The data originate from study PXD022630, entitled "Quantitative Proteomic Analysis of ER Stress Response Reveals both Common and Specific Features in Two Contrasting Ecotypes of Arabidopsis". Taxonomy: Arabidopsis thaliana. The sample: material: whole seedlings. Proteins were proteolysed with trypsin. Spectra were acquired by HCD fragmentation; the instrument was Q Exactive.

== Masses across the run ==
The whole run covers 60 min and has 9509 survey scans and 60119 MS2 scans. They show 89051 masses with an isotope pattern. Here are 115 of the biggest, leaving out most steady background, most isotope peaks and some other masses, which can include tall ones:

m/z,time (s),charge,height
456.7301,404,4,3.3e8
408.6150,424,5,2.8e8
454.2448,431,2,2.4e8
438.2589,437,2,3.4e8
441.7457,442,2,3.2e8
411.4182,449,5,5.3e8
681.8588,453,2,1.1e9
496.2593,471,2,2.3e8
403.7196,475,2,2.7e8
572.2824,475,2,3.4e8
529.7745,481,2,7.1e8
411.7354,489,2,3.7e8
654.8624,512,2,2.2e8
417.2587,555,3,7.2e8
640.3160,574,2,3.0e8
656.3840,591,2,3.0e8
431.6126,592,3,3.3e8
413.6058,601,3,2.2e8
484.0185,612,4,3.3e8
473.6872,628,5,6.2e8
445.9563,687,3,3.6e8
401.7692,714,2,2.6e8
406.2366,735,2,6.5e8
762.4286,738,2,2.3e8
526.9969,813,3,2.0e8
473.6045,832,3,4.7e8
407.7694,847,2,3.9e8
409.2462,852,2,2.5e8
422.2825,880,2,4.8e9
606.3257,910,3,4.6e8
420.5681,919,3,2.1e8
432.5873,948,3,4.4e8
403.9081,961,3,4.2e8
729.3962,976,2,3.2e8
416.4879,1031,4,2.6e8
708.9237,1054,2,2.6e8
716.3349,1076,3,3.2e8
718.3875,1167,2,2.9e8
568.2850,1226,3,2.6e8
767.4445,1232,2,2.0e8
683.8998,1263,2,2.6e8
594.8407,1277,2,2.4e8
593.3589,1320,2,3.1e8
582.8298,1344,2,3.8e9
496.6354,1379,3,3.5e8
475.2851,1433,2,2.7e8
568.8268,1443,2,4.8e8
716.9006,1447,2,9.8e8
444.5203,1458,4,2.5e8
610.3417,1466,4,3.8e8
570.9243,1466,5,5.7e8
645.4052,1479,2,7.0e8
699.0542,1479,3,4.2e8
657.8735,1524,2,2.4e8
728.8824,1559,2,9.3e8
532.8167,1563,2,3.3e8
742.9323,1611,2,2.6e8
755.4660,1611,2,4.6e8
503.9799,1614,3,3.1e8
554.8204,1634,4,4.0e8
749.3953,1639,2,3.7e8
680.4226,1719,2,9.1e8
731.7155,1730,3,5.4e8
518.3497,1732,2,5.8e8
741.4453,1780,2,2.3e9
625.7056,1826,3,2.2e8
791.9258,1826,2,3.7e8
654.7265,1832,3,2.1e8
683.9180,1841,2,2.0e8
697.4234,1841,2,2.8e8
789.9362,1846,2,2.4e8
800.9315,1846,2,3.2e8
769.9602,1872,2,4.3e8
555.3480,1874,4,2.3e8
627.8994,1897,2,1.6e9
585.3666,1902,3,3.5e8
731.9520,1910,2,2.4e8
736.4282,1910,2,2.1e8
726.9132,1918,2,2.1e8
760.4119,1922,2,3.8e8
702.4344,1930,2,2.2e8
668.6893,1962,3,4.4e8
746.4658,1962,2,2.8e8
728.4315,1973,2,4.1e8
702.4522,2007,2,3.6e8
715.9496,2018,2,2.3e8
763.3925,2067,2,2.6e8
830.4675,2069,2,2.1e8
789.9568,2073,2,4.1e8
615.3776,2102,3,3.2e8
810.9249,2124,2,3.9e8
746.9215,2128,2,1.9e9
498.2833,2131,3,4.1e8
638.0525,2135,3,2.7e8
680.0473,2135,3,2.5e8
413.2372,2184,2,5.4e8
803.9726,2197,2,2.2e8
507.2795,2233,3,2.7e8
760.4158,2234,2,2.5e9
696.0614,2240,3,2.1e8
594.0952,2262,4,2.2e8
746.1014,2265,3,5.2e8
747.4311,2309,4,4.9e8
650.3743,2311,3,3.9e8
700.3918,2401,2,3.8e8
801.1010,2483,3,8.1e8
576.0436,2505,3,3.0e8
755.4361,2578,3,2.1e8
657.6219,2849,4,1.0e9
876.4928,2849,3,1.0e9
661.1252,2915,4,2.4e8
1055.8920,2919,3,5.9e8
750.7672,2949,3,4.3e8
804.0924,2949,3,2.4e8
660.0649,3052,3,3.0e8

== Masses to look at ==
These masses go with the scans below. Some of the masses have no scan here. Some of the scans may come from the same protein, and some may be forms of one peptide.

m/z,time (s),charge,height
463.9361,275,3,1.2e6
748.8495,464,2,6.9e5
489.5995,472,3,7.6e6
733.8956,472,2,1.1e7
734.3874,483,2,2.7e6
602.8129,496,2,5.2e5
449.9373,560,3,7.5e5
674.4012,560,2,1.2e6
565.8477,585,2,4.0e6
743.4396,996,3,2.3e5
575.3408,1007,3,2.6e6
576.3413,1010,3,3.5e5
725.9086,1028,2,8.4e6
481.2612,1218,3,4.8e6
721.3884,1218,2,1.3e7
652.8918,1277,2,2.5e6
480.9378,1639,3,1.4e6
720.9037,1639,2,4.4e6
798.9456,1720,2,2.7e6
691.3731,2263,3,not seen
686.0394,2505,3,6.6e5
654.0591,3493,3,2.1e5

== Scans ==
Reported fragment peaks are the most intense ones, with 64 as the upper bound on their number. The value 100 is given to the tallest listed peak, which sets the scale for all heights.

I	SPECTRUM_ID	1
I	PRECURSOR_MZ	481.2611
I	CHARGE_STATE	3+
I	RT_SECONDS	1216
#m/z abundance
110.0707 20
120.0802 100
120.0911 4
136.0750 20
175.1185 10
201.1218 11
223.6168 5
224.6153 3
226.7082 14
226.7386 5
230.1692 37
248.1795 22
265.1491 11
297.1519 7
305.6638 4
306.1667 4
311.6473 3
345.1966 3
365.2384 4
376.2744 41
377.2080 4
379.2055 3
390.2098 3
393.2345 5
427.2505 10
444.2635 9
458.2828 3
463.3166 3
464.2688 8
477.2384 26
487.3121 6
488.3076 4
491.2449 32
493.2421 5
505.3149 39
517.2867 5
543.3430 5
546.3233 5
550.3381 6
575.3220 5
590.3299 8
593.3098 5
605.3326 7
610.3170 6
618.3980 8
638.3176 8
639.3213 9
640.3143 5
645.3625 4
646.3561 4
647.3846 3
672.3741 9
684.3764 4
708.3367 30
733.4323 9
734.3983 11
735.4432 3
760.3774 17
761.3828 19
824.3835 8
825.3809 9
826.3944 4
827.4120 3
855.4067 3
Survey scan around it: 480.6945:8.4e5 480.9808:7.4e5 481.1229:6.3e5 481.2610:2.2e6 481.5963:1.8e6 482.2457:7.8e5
Annotation: imm(F) (120.0802) | intact tag (230.1692) | y1 (376.2744) | b1 (377.2080) | b2-CH4SO (427.2505) | y2-H2O (487.3121) | y2-NH3 (488.3076) | b2 (491.2449) | y2 (505.3149) | a3 (610.3170) | y3 (618.3980) | b3 (638.3176) | b4-CH4SO (645.3625) | b4-CH4SO isotope (646.3561) | y4 (733.4323) | b5-CH4SO (760.3774) | b5 (824.3835)
Best hit: [TMT6plex]-M[Oxidation]NFADIEK[TMT6plex]
ID confidence: 99%
Protein: dihydrolipoyllysine-residue succinyltransferase (AXX17_At5g54170, A0A178UHF6)

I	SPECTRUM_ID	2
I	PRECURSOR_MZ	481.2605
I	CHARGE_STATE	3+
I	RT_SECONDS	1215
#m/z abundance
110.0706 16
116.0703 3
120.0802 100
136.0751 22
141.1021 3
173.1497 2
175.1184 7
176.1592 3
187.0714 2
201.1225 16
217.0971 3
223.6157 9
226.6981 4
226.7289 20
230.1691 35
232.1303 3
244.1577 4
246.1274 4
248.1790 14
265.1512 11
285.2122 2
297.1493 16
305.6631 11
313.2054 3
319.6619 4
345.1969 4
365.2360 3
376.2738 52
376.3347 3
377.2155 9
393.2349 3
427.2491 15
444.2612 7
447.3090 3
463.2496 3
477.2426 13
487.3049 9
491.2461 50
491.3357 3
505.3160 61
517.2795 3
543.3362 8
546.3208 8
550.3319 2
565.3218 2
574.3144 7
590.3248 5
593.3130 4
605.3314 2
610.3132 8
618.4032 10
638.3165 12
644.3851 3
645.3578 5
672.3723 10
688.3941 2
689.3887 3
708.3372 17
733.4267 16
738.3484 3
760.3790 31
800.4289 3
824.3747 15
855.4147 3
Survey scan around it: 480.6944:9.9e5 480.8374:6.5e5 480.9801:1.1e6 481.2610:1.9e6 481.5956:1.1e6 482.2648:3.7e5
Same precursor as scan 1 and at about the same time. The peaks in common include that scan's b2, b3, b5, y1, y2, y3 and y4.
Annotation: imm(F) (120.0802) | internal AD (187.0714) | intact tag (230.1691) | y2-H2O^2 (244.1577) | y1 (376.2738) | b2-CH4SO (427.2491) | a2 (463.2496) | y2-H2O (487.3049) | b2 (491.2461) | y2 (505.3160) | b3-CH4SO (574.3144) | a3 (610.3132) | y3 (618.4032) | b3 (638.3165) | b4-CH4SO (645.3578) | y4 (733.4267) | b5-CH4SO (760.3790) | b5 (824.3747)
Best hit: [TMT6plex]-M[Oxidation]NFADIEK[TMT6plex]
ID confidence: 99%
Protein: dihydrolipoyllysine-residue succinyltransferase (AXX17_At5g54170, A0A178UHF6)

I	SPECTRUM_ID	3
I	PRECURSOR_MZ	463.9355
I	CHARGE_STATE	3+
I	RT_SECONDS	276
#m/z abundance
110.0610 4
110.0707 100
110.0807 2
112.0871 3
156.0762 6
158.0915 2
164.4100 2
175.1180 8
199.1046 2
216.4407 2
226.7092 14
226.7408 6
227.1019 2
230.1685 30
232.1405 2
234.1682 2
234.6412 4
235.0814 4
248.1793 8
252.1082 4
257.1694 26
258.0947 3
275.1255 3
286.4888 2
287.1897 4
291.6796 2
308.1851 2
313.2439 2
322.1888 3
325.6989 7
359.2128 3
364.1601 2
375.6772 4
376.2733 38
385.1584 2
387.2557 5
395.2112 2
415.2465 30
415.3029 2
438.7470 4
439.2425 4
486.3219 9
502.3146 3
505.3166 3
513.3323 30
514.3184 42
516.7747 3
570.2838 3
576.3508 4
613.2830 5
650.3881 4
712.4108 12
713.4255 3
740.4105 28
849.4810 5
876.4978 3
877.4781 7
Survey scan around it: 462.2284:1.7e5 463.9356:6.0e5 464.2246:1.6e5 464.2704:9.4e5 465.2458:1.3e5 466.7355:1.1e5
Annotation: imm(H) (110.0707) | internal PE-CO (199.1046) | internal PE (227.1019) | intact tag (230.1685) | y2^2 (257.1694) | internal HH (275.1255) | b1 (287.1897) | y3^2 (325.6989) | internal PEH (364.1601) | y1 (376.2733) | a2 (387.2557) | b2 (415.2465) | y5^2 (438.7470) | b6^2 (439.2425) | a3 (486.3219) | y2 (513.3323) | b3 (514.3184) | y3 (650.3881) | a5 (712.4108) | a5 isotope (713.4255) | b5 (740.4105) | a6 (849.4810) | y5 (876.4978) | b6 (877.4781)
Best hit: [TMT6plex]-GQVPEHHK[TMT6plex]
ID confidence: 99%
Protein: pyruvate decarboxylase (AXX17_At5g54090, A0A178UD85)

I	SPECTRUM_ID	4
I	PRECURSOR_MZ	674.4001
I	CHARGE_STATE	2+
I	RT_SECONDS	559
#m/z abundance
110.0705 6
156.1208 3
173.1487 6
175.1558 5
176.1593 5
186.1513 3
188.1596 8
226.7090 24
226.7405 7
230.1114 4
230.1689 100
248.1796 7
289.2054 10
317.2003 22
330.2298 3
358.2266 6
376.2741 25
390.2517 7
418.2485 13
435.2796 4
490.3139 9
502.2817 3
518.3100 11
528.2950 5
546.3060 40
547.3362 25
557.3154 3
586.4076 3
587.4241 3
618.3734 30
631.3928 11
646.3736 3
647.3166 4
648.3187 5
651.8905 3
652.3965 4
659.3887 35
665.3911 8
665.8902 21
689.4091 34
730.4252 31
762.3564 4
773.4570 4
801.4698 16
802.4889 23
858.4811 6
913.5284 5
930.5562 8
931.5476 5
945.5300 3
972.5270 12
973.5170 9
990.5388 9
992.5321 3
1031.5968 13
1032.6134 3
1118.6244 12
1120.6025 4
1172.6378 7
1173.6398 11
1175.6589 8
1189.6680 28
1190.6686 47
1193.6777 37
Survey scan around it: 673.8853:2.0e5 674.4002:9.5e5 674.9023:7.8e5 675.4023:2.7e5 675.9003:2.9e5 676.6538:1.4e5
Annotation: internal TQ (230.1114) | intact tag (230.1689) | a1 (289.2054) | b1 (317.2003) | y1 (376.2741) | a2 (390.2517) | b2 (418.2485) | y2 (490.3139) | a3 (518.3100) | b3-H2O (528.2950) | b3 (546.3060) | y3 (547.3362) | y4 (618.3734) | a4 (631.3928) | b4 (659.3887) | prec-H2O^2 (665.3911) | prec-NH3^2 (665.8902) | y5 (689.4091) | b5 (730.4252) | a6 (773.4570) | b6 (801.4698) | y6 (802.4889) | b7 (858.4811) | y7-NH3 (913.5284) | y7 (930.5562) | y7 isotope (931.5476) | b8 (972.5270) | b8 isotope (973.5170) | y8 (1031.5968) | y8 isotope (1032.6134)
Best hit: [TMT6plex]-STQLAAGNK[TMT6plex]
ID confidence: 99%
Protein: Probable carboxylesterase 4, mitochondrial (CXE4, Q9FX93)

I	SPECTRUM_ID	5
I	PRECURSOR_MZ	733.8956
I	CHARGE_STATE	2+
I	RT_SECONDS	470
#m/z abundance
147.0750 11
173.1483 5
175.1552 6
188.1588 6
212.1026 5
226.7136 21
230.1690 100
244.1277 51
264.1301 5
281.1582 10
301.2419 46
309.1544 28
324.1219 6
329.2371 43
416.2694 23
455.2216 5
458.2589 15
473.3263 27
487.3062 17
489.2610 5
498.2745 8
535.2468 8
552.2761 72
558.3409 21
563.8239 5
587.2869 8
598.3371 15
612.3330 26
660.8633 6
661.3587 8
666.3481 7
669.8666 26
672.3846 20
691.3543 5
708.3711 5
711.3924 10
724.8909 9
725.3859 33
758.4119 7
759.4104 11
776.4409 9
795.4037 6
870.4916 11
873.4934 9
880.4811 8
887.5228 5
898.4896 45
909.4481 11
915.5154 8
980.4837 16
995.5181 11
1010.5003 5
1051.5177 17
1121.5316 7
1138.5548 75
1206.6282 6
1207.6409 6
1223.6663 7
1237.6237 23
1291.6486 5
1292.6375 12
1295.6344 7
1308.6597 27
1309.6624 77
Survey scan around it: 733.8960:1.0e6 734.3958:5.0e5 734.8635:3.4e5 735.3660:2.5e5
Annotation: y1 (147.0750) | internal PN (212.1026) | intact tag (230.1690) | y2 (244.1277) | a1 (301.2419) | internal PPN (309.1544) | b1 (329.2371) | b2 (416.2694) | y4 (455.2216) | b7^2 (458.2589) | b3 (487.3062) | b8-NH3^2 (498.2745) | y5-NH3 (535.2468) | y5 (552.2761) | b4 (558.3409) | b10^2 (612.3330) | b11^2 (660.8633) | b11^2 isotope (661.3587) | b5 (672.3846) | y6-NH3 (691.3543) | y6 (708.3711) | prec-H2O^2 (724.8909) | prec-NH3^2 (725.3859) | b6 (759.4104) | y7 (795.4037) | a7 (887.5228) | b7-NH3 (898.4896) | y8 (909.4481) | b7 (915.5154) | y9 (980.4837) | y10 (1051.5177) | y11-NH3 (1121.5316) | y11 (1138.5548) | b10-NH3 (1206.6282) | b10-NH3 isotope (1207.6409) | b10 (1223.6663)
Best hit: [TMT6plex]-VSAANSRPPNPQ
ID confidence: 99%
Protein: pyruvate decarboxylase (AXX17_At5g54090, A0A178UD85) (or a close relative)

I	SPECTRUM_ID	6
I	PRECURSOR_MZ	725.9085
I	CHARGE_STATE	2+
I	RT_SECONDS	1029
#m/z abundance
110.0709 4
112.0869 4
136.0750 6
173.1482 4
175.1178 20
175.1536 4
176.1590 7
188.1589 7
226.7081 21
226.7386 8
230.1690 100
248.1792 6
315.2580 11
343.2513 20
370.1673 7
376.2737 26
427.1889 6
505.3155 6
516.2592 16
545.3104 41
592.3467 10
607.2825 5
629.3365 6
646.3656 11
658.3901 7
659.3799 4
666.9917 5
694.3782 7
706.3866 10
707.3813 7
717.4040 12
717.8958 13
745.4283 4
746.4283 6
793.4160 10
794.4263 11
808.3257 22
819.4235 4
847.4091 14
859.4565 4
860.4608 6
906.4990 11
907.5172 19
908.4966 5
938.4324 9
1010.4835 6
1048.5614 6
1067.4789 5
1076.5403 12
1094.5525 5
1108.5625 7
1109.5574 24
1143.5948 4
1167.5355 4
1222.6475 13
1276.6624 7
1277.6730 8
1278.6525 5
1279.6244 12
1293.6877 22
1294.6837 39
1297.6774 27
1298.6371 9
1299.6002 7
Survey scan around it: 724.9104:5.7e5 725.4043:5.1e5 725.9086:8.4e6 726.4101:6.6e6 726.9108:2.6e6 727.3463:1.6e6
Annotation: intact tag (230.1690) | a1 (315.2580) | b1 (343.2513) | y1 (376.2737) | y2 (505.3155) | b3 (545.3104) | y3 (592.3467) | b4 (658.3901) | y4 (706.3866) | y4 isotope (707.3813) | b5 (745.4283) | y5 (793.4160) | y5 isotope (794.4263) | b6 (859.4565) | y6 (906.4990) | y8 (1108.5625)
Best hit: [TMT6plex]-LSDLSNSEK[TMT6plex]
ID confidence: 99%
Protein: Patellin-3 (PATL3, Q56Z59)

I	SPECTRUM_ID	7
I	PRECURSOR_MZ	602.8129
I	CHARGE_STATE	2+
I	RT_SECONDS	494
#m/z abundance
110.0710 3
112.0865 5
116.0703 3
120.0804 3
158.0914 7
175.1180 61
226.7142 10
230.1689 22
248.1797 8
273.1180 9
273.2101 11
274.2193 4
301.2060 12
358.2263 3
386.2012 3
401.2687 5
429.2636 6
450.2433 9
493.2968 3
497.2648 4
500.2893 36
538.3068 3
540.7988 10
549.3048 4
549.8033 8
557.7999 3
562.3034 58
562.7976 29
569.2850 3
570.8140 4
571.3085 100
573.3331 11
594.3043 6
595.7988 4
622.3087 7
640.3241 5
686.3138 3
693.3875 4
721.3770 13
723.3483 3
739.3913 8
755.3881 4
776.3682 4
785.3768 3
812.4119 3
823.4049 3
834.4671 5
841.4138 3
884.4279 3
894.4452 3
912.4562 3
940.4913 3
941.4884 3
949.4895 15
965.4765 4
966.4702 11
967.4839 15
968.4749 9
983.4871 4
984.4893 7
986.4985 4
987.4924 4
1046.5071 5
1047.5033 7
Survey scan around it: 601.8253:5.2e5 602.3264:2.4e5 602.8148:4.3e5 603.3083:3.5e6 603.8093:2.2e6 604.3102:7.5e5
Annotation: imm(R-NH3) (112.0865) | imm(F) (120.0804) | y1-NH3 (158.0914) | y1 (175.1180) | intact tag (230.1689) | a1 (273.2101) | b1 (301.2060) | a2 (401.2687) | b2 (429.2636) | y4 (450.2433) | prec-NH3^2 (594.3043) | b5 (755.3881) | y7 (776.3682) | b6 (812.4119)
Best hit: [TMT6plex]-AQPNDGFAR
ID confidence: 75%
Protein: Dual specificity protein phosphatase PHS1 (PHS1, Q75QN6), if the peptide is right

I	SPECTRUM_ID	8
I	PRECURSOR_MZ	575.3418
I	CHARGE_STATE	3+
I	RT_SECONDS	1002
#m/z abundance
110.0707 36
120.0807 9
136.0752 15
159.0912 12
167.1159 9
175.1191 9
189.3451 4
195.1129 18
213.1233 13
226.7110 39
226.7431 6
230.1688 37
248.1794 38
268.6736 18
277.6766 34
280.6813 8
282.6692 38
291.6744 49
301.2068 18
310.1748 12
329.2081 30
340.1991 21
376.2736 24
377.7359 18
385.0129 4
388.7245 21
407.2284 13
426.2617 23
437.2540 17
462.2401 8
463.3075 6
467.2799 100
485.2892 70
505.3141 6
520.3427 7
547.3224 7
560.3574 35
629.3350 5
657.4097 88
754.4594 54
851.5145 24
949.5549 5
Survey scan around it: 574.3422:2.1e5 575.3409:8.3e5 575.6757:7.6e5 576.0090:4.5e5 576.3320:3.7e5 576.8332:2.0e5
Annotation: internal PP-CO (167.1159) | internal PP (195.1129) | intact tag (230.1688) | y3^2 (280.6813) | b1 (301.2068) | y4^2 (329.2081) | y1 (376.2736) | y5^2 (377.7359) | y6^2 (426.2617) | y2 (463.3075) | b3-H2O (467.2799) | b3 (485.2892) | y3 (560.3574) | y4 (657.4097) | y5 (754.4594) | y6 (851.5145)
Best hit: [TMT6plex]-APSPPPPPPPPSK[TMT6plex]
ID confidence: 99%
Protein: dihydrolipoyllysine-residue succinyltransferase (AXX17_At5g54170, A0A178UHF6)

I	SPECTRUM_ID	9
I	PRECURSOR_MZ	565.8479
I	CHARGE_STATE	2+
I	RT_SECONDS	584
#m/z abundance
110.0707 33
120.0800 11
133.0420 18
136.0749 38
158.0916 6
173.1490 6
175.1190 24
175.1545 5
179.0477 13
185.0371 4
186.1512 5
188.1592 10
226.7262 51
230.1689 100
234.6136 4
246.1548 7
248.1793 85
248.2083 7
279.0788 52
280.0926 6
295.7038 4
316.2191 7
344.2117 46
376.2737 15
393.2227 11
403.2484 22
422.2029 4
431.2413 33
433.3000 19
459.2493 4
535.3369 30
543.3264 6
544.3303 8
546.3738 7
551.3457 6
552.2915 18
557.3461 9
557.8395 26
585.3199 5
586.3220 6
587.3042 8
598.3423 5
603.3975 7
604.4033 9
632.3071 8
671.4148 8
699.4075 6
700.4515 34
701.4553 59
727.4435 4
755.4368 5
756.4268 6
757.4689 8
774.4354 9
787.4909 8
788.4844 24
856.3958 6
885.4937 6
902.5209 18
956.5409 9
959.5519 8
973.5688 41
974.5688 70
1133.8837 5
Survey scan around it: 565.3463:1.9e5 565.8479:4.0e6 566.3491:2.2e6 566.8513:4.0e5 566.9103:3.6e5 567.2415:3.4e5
Annotation: intact tag (230.1689) | a1 (316.2191) | b1 (344.2117) | y1 (376.2737) | a2 (403.2484) | b2 (431.2413) | y2 (433.3000) | y3 (546.3738) | prec-NH3^2 (557.3461) | b4 (585.3199) | y4 (603.3975) | y5 (700.4515) | b6 (755.4368) | y6 (787.4909)
Best hit: [TMT6plex]-NSPGLGK[TMT6plex]
ID confidence: 99%
Protein: Patellin-3 (PATL3, Q56Z59)

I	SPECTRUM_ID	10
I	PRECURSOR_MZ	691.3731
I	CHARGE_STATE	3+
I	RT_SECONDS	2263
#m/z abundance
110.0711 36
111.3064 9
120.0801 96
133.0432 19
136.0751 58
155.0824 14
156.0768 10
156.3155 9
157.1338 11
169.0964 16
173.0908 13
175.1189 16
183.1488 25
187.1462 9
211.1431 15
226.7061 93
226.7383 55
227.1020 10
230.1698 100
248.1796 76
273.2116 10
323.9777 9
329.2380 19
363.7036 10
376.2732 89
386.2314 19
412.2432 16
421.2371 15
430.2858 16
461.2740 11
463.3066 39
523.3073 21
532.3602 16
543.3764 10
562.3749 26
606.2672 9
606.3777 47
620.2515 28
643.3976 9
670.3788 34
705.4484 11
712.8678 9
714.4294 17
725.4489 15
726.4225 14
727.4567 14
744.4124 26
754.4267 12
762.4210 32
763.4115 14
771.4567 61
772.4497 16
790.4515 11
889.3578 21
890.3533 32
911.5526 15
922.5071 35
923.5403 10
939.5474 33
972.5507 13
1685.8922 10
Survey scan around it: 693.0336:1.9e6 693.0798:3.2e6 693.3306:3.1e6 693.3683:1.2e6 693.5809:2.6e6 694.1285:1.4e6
Annotation: imm(F) (120.0801) | imm(C(cam)) (133.0432) | intact tag (230.1698) | b1 (329.2380) | y1 (376.2732) | b2 (430.2858) | y2 (523.3073) | b3 (543.3764) | y3-CH4SO (606.3777) | y3 (670.3788) | y4-CH4SO (705.4484) | b5 (714.4294) | b6-NH3 (754.4267) | b6 (771.4567) | b6 isotope (772.4497) | a8 (911.5526) | b8-NH3 (922.5071) | b8 (939.5474)
Best hit: [TMT6plex]-VTIGNGPAFGC[Carbamidomethyl]VFM[Oxidation]K[TMT6plex]
ID confidence: 99%
Protein: pyruvate decarboxylase (AXX17_At5g54090, A0A178UD85)

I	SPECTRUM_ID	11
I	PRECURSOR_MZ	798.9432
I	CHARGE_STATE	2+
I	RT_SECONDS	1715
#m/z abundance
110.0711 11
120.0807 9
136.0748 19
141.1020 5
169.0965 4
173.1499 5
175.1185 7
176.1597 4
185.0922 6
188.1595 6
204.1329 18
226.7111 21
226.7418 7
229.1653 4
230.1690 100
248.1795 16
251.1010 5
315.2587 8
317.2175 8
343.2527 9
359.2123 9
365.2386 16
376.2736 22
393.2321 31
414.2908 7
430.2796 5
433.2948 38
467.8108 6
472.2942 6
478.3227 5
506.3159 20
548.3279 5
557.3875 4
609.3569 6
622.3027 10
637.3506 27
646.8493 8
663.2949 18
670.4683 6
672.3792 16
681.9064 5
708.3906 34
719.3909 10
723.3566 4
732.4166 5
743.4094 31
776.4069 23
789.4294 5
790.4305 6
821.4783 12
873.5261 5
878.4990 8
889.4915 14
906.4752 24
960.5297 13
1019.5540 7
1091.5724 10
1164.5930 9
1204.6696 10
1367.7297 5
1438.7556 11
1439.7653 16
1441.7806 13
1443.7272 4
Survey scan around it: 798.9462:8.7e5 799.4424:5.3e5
Annotation: imm(Y) (136.0748) | intact tag (230.1690) | a1 (365.2386) | y1 (376.2736) | b1 (393.2321) | y2 (433.2948) | a2 (478.3227) | b2 (506.3159) | y3 (548.3279) | a3 (609.3569) | b3 (637.3506) | b4 (708.3906) | y5 (719.3909) | y6 (776.4069) | prec-NH3^2 (790.4305) | b5 (821.4783) | b6 (878.4990) | y7 (889.4915) | y8 (960.5297) | y9 (1091.5724) | b9 (1164.5930) | y10 (1204.6696)
Best hit: [TMT6plex]-YLMAIGGNDGK[TMT6plex]
ID confidence: 99%
Protein: Serine/threonine-protein phosphatase BSL2 (BSL2, Q9SJF0) (or a close relative)

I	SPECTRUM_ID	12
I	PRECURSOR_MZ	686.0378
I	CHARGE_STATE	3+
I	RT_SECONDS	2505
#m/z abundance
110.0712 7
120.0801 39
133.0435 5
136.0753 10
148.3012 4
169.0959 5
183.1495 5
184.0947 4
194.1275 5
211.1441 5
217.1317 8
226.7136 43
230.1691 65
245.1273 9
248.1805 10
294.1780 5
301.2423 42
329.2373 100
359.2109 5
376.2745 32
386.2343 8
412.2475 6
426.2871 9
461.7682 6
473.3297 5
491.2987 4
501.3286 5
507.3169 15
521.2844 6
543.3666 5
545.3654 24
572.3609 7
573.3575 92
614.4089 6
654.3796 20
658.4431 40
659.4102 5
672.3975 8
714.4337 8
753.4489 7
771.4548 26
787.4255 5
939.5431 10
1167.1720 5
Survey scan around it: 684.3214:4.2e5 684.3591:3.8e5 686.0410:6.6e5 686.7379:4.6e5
Relative to scan 10, the neutral mass is about 16.01 Da lighter. The peaks in common include that scan's b1, b3, b5, b6, b8 and y1. Moved by the same mass: scan 10's y3 to 654.3796.
Annotation: imm(F) (120.0801) | imm(C(cam)) (133.0435) | internal PA (169.0959) | intact tag (230.1691) | a1 (301.2423) | b1 (329.2373) | y1 (376.2745) | y2 (507.3169) | b3 (543.3666) | y3 (654.3796) | b5 (714.4337) | y4 (753.4489) | b6 (771.4548) | b8 (939.5431)
Best hit: [TMT6plex]-VTIGNGPAFGC[Carbamidomethyl]VFMK[TMT6plex]
ID confidence: 99%
Protein: pyruvate decarboxylase (AXX17_At5g54090, A0A178UD85)

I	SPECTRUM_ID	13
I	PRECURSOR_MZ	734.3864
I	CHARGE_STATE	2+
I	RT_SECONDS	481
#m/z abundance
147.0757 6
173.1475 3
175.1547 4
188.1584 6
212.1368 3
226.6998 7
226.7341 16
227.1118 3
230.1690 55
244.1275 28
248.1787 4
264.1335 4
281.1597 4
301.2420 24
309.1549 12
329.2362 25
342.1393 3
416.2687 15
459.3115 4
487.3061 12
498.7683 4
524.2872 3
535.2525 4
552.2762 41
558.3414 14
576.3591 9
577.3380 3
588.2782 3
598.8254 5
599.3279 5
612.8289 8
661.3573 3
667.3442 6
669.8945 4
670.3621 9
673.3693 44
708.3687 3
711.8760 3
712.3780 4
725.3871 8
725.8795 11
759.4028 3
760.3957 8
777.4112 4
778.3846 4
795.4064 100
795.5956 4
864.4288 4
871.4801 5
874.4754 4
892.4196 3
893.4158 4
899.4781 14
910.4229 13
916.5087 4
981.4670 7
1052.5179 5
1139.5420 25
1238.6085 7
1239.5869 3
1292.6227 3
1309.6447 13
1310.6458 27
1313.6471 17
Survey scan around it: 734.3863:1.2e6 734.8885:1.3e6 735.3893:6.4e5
Compared with scan 5, this peptide measures about 0.98 Da heavier. Recurring here: scan 5's b2, b3, b4, y1, y2, y5, y6 and y7. Shifted by that mass, divided by the ion's charge: scan 5's b5 to 673.3693, b6 to 760.3957, b7 to 916.5087, b10^2 to 612.8289, b11^2 to 661.3573.
Annotation: y1 (147.0757) | intact tag (230.1690) | y2 (244.1275) | a1 (301.2420) | internal PPN (309.1549) | b1 (329.2362) | b2 (416.2687) | a3 (459.3115) | b3 (487.3061) | b8-NH3^2 (498.7683) | y5-NH3 (535.2525) | y5 (552.2762) | b4 (558.3414) | b10^2 (612.8289) | b11^2 (661.3573) | b5 (673.3693) | y6 (708.3687) | prec-H2O^2 (725.3871) | prec-NH3^2 (725.8795) | b6 (760.3957) | y7-NH3 (778.3846) | y7 (795.4064) | y8-H2O (892.4196) | y8-NH3 (893.4158) | b7-NH3 (899.4781) | y8 (910.4229) | b7 (916.5087) | y9 (981.4670) | y10 (1052.5179) | y11 (1139.5420)
Best hit: [TMT6plex]-VSAAN[Deamidated]SRPPNPQ
ID confidence: 99%
Protein: pyruvate decarboxylase (AXX17_At5g54090, A0A178UD85) (or a close relative)

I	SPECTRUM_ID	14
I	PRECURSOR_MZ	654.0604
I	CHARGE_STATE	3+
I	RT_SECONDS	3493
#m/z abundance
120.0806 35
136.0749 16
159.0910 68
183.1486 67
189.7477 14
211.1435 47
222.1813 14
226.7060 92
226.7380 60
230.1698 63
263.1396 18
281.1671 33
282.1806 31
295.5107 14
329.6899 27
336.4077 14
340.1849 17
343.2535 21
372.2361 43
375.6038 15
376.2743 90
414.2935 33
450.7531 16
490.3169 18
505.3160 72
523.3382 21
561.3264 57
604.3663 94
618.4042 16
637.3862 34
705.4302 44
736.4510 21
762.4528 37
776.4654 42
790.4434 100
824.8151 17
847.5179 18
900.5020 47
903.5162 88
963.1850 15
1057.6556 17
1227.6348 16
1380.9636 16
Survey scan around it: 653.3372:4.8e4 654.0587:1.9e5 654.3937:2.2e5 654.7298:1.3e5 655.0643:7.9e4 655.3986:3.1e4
Annotation: imm(F) (120.0806) | imm(W) (159.0910) | internal LP-CO (183.1486) | internal LP (211.1435) | intact tag (230.1698) | internal PLA (282.1806) | b1 (343.2535) | y1 (376.2743) | b2 (490.3169) | y2 (505.3160) | b3 (604.3663) | y3 (618.4042) | y4 (705.4302) | a4 (762.4528) | y5 (776.4654) | b4 (790.4434) | y6 (847.5179) | b5 (903.5162) | y8 (1057.6556)
Best hit: [TMT6plex]-LFNWLPLAASIEK[TMT6plex]
ID confidence: 99%
Protein: Serine/threonine-protein phosphatase BSL2 (BSL2, Q9SJF0)

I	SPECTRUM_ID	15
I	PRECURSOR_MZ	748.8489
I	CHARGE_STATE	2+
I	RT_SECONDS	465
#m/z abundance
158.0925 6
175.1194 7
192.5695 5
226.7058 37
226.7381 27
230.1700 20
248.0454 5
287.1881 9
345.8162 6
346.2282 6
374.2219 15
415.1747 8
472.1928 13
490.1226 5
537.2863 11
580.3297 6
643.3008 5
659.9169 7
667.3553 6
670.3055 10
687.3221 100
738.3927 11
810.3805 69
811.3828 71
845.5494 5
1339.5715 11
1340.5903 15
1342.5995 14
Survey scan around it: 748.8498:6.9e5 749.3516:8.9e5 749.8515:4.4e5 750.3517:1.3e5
Annotation: y1-NH3 (158.0925) | y1 (175.1194) | intact tag (230.1700) | b1 (287.1881) | a2 (346.2282) | b2 (374.2219) | y3-NH3 (415.1747) | y4-NH3 (472.1928) | b3 (537.2863) | y6 (687.3221) | b6 (810.3805) | b6 isotope (811.3828)
Best hit: [TMT6plex]-GSYASDPTGPC[Carbamidomethyl]R
ID confidence: 90%
Protein: Pullulanase 1, chloroplastic (PU1, Q8GTR4)

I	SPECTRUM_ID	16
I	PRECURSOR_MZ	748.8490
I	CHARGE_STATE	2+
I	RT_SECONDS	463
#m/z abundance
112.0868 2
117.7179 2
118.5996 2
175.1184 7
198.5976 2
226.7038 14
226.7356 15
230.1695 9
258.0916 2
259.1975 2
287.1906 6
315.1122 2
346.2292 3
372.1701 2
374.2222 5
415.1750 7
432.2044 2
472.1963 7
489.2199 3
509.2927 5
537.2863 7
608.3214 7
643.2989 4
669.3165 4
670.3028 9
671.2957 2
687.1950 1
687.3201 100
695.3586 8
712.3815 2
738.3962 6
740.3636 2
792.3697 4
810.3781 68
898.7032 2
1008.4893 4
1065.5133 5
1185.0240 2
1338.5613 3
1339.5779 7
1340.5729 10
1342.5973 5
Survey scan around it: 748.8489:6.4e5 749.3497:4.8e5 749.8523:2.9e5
Same precursor as scan 15 and at about the same time. The peaks in common include scan 15's b1, b2, b3, b6, y1 and y6.
Annotation: imm(R-NH3) (112.0868) | y1 (175.1184) | intact tag (230.1695) | internal PC[Carbamidomethyl] (258.0916) | a1 (259.1975) | b1 (287.1906) | internal GPC[Carbamidomethyl] (315.1122) | a2 (346.2292) | b2 (374.2222) | y3-NH3 (415.1750) | y3 (432.2044) | y4-NH3 (472.1963) | y4 (489.2199) | a3 (509.2927) | b3 (537.2863) | b4 (608.3214) | y6-H2O (669.3165) | y6-NH3 (670.3028) | y6-NH3 isotope (671.2957) | y6 (687.3201) | b5 (695.3586) | b6-H2O (792.3697) | b6 (810.3781) | b8 (1008.4893) | b9 (1065.5133)
Best hit: [TMT6plex]-GSYASDPTGPC[Carbamidomethyl]R
ID confidence: 99%
Protein: Pullulanase 1, chloroplastic (PU1, Q8GTR4)

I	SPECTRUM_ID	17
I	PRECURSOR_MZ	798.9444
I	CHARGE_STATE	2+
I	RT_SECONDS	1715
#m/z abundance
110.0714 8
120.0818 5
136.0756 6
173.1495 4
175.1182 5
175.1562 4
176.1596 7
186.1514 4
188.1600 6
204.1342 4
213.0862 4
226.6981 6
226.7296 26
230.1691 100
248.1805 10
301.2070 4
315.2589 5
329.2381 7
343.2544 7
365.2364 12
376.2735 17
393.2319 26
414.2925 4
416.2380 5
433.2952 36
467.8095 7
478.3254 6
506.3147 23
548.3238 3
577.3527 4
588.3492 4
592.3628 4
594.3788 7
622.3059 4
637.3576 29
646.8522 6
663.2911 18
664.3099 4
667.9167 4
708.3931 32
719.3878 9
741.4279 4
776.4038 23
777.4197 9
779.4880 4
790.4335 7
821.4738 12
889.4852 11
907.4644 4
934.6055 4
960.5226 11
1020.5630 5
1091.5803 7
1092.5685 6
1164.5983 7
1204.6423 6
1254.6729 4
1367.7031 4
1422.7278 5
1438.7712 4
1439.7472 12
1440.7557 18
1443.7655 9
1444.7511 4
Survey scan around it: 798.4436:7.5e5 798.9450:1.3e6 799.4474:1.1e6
Same precursor as scan 11 and at about the same time. Shared peaks include that scan's y1, y2, y3, y5, y6, y7, y8 and y9.
Annotation: imm(Y) (136.0756) | intact tag (230.1691) | a1 (365.2364) | y1 (376.2735) | b1 (393.2319) | y2 (433.2952) | a2 (478.3254) | b2 (506.3147) | y3 (548.3238) | b3 (637.3576) | b4 (708.3931) | y5 (719.3878) | y6 (776.4038) | y6 isotope (777.4197) | prec-NH3^2 (790.4335) | b5 (821.4738) | y7 (889.4852) | y8 (960.5226) | y9 (1091.5803) | y9 isotope (1092.5685) | b9 (1164.5983) | y10 (1204.6423)
Best hit: [TMT6plex]-YLMAIGGNDGK[TMT6plex]
ID confidence: 99%
Protein: Serine/threonine-protein phosphatase BSL2 (BSL2, Q9SJF0) (or a close relative)

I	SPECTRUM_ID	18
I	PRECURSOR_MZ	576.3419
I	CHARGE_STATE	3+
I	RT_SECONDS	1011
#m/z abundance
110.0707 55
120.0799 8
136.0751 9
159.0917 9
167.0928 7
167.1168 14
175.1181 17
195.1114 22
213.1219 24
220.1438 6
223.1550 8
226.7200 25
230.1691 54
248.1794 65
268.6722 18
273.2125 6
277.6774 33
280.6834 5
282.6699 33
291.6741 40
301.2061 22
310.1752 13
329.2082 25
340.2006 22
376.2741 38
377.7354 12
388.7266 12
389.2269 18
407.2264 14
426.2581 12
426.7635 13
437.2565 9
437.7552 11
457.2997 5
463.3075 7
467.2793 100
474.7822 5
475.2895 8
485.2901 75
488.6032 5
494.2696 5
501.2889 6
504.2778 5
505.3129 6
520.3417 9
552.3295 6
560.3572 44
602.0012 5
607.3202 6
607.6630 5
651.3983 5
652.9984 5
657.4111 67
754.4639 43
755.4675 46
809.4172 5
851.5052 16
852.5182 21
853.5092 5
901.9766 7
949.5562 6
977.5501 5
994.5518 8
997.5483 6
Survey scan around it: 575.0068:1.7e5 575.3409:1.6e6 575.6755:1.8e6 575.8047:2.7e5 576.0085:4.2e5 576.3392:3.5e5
Annotation: internal PP-CO (167.1168) | internal PP (195.1114) | y2-H2O^2 (223.1550) | intact tag (230.1691) | a1 (273.2125) | y3^2 (280.6834) | b1 (301.2061) | y4^2 (329.2082) | y1 (376.2741) | y5^2 (377.7354) | y6^2 (426.2581) | y6^2 isotope (426.7635) | a3 (457.2997) | y2 (463.3075) | b3-H2O (467.2793) | y7^2 (474.7822) | y7^2 isotope (475.2895) | b3 (485.2901) | y3 (560.3572) | y4 (657.4111) | y5 (754.4639) | y5 isotope (755.4675) | y6 (851.5052) | y6 isotope (852.5182) | y6 2nd isotope (853.5092)
Best hit: [TMT6plex]-APSPPPPPPPPSK[TMT6plex] selected as M+3
ID confidence: 99%
Protein: dihydrolipoyllysine-residue succinyltransferase (AXX17_At5g54170, A0A178UHF6)

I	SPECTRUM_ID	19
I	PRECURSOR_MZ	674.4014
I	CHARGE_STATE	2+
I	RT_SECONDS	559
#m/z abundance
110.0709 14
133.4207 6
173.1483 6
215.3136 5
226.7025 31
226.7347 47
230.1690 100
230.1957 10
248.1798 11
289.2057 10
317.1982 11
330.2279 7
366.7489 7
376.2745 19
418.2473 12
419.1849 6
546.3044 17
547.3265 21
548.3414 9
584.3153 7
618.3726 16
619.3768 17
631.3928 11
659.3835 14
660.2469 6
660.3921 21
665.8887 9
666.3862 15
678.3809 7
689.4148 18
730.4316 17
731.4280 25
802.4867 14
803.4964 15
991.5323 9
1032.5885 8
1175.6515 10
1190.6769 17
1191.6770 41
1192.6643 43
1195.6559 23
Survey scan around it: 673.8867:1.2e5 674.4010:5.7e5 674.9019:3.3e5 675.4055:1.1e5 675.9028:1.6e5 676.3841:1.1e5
The same precursor as scan 4 and at about the same time. The peaks in common include scan 4's b3, b4, b5, y1, y3, y4, y5 and y6.
Annotation: intact tag (230.1690) | a1 (289.2057) | b1 (317.1982) | y1 (376.2745) | b2 (418.2473) | b3 (546.3044) | y3 (547.3265) | y4 (618.3726) | a4 (631.3928) | b4 (659.3835) | prec-NH3^2 (665.8887) | y5 (689.4148) | b5 (730.4316) | y6 (802.4867)
Best hit: [TMT6plex]-STQLAAGNK[TMT6plex]
ID confidence: 99%
Protein: Probable carboxylesterase 4, mitochondrial (CXE4, Q9FX93)

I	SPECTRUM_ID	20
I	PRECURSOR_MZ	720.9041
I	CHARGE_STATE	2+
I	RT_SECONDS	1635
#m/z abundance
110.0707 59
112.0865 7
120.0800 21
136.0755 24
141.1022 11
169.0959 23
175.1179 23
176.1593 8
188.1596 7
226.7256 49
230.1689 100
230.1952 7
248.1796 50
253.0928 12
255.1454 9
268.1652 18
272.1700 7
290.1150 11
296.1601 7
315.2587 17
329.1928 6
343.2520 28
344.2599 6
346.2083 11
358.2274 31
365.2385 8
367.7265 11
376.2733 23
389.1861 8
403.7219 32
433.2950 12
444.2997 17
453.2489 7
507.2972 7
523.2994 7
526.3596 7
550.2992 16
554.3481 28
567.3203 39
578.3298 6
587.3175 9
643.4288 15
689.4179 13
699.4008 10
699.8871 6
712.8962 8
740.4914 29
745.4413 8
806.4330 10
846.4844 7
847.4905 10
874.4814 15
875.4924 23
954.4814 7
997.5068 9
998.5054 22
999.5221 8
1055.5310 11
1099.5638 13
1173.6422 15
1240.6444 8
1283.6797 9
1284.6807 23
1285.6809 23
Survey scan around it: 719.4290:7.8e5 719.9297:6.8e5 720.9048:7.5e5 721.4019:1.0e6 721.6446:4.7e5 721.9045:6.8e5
Annotation: imm(R-NH3) (112.0865) | imm(F) (120.0800) | y1 (175.1179) | intact tag (230.1689) | y2-NH3 (255.1454) | y2 (272.1700) | a1 (315.2587) | b1 (343.2520) | b1 isotope (344.2599) | b2 (444.2997) | y5-NH3 (550.2992) | y5 (567.3203) | b5 (745.4413) | a6 (846.4844) | b6 (874.4814) | y9 (997.5068)
Best hit: [TMT6plex]-LTPFGEPPTPR
ID confidence: 99%
Protein: Serine/threonine-protein phosphatase BSL2 (BSL2, Q9SJF0)

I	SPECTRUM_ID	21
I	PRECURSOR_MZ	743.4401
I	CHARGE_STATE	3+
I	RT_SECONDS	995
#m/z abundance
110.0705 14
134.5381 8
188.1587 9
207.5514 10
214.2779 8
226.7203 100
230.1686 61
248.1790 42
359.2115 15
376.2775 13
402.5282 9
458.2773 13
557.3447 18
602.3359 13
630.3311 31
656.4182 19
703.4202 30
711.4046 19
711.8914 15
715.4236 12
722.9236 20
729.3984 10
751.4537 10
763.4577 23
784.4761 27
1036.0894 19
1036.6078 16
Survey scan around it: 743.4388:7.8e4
Annotation: intact tag (230.1686) | b1 (359.2115) | y1 (376.2775) | b2 (458.2773) | b3 (557.3447) | b4 (656.4182) | y4 (703.4202) | y9^2 (722.9236) | b10^2 (763.4577) | b5 (784.4761)
Best hit: [TMT6plex]-EVVVQPESAK[TMT6plex]PETK[TMT6plex]
ID confidence: 95%
Protein: Calcium-dependent protein kinase 2 (CPK2, Q38870)

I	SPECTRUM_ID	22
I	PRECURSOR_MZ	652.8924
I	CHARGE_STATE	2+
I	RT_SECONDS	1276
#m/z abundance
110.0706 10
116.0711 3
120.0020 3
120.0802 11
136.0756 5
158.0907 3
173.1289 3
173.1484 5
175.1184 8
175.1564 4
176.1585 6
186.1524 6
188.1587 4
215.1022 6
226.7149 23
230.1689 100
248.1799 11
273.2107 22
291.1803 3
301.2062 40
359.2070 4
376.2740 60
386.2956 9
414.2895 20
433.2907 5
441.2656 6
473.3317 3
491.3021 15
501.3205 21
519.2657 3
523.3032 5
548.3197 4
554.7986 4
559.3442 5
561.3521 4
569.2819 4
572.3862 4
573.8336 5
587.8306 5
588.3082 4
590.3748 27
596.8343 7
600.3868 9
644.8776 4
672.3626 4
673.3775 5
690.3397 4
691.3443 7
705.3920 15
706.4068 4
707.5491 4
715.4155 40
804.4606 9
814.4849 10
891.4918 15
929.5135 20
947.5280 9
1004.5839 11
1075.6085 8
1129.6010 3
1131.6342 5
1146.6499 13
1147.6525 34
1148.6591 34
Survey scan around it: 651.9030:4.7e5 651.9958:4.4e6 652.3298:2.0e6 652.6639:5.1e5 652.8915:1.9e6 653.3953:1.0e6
Annotation: internal VD (215.1022) | intact tag (230.1689) | a1 (273.2107) | b1 (301.2062) | y1 (376.2740) | a2 (386.2956) | b2 (414.2895) | a3 (473.3317) | y2 (491.3021) | b3 (501.3205) | a4 (572.3862) | y3 (590.3748) | b4 (600.3868) | y4 (705.3920) | y4 isotope (706.4068) | b5 (715.4155) | y5 (804.4606) | b6 (814.4849) | y6 (891.4918) | b7 (929.5135) | y7 (1004.5839)
Best hit: [TMT6plex]-ALSVDVDK[TMT6plex]
ID confidence: 99%
Protein: PHD finger protein ALFIN-LIKE 1 (AL1, Q9FFF5)

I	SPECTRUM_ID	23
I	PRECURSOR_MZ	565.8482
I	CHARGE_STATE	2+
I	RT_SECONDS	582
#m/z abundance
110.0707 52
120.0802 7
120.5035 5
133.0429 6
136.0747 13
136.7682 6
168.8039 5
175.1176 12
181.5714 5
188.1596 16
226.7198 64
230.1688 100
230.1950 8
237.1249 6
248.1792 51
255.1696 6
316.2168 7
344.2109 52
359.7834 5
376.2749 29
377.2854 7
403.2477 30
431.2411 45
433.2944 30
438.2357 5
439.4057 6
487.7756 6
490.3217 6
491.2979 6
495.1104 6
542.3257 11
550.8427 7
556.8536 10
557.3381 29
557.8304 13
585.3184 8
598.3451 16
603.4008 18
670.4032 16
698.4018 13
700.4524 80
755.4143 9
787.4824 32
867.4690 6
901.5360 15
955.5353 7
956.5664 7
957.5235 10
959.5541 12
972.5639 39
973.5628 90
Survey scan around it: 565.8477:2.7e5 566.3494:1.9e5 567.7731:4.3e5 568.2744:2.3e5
The same precursor as scan 9 and at about the same time. Shared peaks include scan 9's b1, b2, b4, y1, y2, y4, y5 and y6.
Annotation: intact tag (230.1688) | a1 (316.2168) | b1 (344.2109) | y1 (376.2749) | a2 (403.2477) | b2 (431.2411) | y2 (433.2944) | prec-NH3^2 (557.3381) | prec-NH3^2 isotope (557.8304) | b4 (585.3184) | y4 (603.4008) | a5 (670.4032) | b5 (698.4018) | y5 (700.4524) | b6 (755.4143) | y6 (787.4824)
Best hit: [TMT6plex]-NSPGLGK[TMT6plex]
ID confidence: 99%
Protein: Patellin-3 (PATL3, Q56Z59)

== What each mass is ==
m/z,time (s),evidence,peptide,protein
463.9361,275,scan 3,[TMT6plex]-GQVPEHHK[TMT6plex],pyruvate decarboxylase (A0A178UD85)
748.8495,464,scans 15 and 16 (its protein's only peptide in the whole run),[TMT6plex]-GSYASDPTGPC[Carbamidomethyl]R,PU1 (rests on one peptide)
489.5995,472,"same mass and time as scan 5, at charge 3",[TMT6plex]-VSAANSRPPNPQ,pyruvate decarboxylase (A0A178UD85) (or a close relative)
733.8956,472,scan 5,[TMT6plex]-VSAANSRPPNPQ,pyruvate decarboxylase (A0A178UD85) (or a close relative)
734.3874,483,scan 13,[TMT6plex]-VSAAN[Deamidated]SRPPNPQ,pyruvate decarboxylase (A0A178UD85) (or a close relative)
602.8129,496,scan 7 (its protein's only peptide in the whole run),[TMT6plex]-AQPNDGFAR (uncertain),"PHS1, if the peptide is right (rests on one peptide)"
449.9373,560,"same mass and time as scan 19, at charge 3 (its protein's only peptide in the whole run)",[TMT6plex]-STQLAAGNK[TMT6plex],CXE4 (rests on one peptide)
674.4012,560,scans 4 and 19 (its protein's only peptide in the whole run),[TMT6plex]-STQLAAGNK[TMT6plex],CXE4 (rests on one peptide)
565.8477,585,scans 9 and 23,[TMT6plex]-NSPGLGK[TMT6plex],PATL3
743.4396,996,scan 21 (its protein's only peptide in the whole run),[TMT6plex]-EVVVQPESAK[TMT6plex]PETK[TMT6plex],CPK2 (rests on one peptide)
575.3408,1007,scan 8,[TMT6plex]-APSPPPPPPPPSK[TMT6plex],dihydrolipoyllysine-residue succinyltransferase (A0A178UHF6)
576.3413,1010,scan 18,[TMT6plex]-APSPPPPPPPPSK[TMT6plex] selected as M+3,dihydrolipoyllysine-residue succinyltransferase (A0A178UHF6)
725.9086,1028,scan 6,[TMT6plex]-LSDLSNSEK[TMT6plex],PATL3
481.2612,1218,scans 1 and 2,[TMT6plex]-M[Oxidation]NFADIEK[TMT6plex],dihydrolipoyllysine-residue succinyltransferase (A0A178UHF6)
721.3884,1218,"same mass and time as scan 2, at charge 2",[TMT6plex]-M[Oxidation]NFADIEK[TMT6plex],dihydrolipoyllysine-residue succinyltransferase (A0A178UHF6)
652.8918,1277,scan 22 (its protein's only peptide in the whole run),[TMT6plex]-ALSVDVDK[TMT6plex],AL1 (rests on one peptide)
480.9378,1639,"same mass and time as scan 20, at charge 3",[TMT6plex]-LTPFGEPPTPR,BSL2
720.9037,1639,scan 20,[TMT6plex]-LTPFGEPPTPR,BSL2
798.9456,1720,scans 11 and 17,[TMT6plex]-YLMAIGGNDGK[TMT6plex],BSL2 (or a close relative)
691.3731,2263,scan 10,[TMT6plex]-VTIGNGPAFGC[Carbamidomethyl]VFM[Oxidation]K[TMT6plex],pyruvate decarboxylase (A0A178UD85)
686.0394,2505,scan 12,[TMT6plex]-VTIGNGPAFGC[Carbamidomethyl]VFMK[TMT6plex],pyruvate decarboxylase (A0A178UD85)
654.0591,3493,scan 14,[TMT6plex]-LFNWLPLAASIEK[TMT6plex],BSL2

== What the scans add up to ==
- Scans 1, 2, 8 and 18: 2 peptides of dihydrolipoyllysine-residue succinyltransferase (AXX17_At5g54170, A0A178UHF6). These scans cover residues 211-223 and 351-358 of its 466 residues.
- Scans 3, 5, 10, 12 and 13: 3 peptides of pyruvate decarboxylase (AXX17_At5g54090, A0A178UD85). These scans cover residues 292-299, 356-370 and 596-607 of its 607 residues. 1 of the peptides could also come from a close relative.
- Scans 6, 9 and 23: 2 peptides of Patellin-3 (PATL3, Q56Z59). These scans cover residues 116-124 and 285-291 of its 490 residues.
- Scans 11, 14, 17 and 20: 3 peptides of Serine/threonine-protein phosphatase BSL2 (BSL2, Q9SJF0). These scans cover residues 178-188, 253-263 and 821-833 of its 1018 residues. 1 of the peptides could also come from a close relative.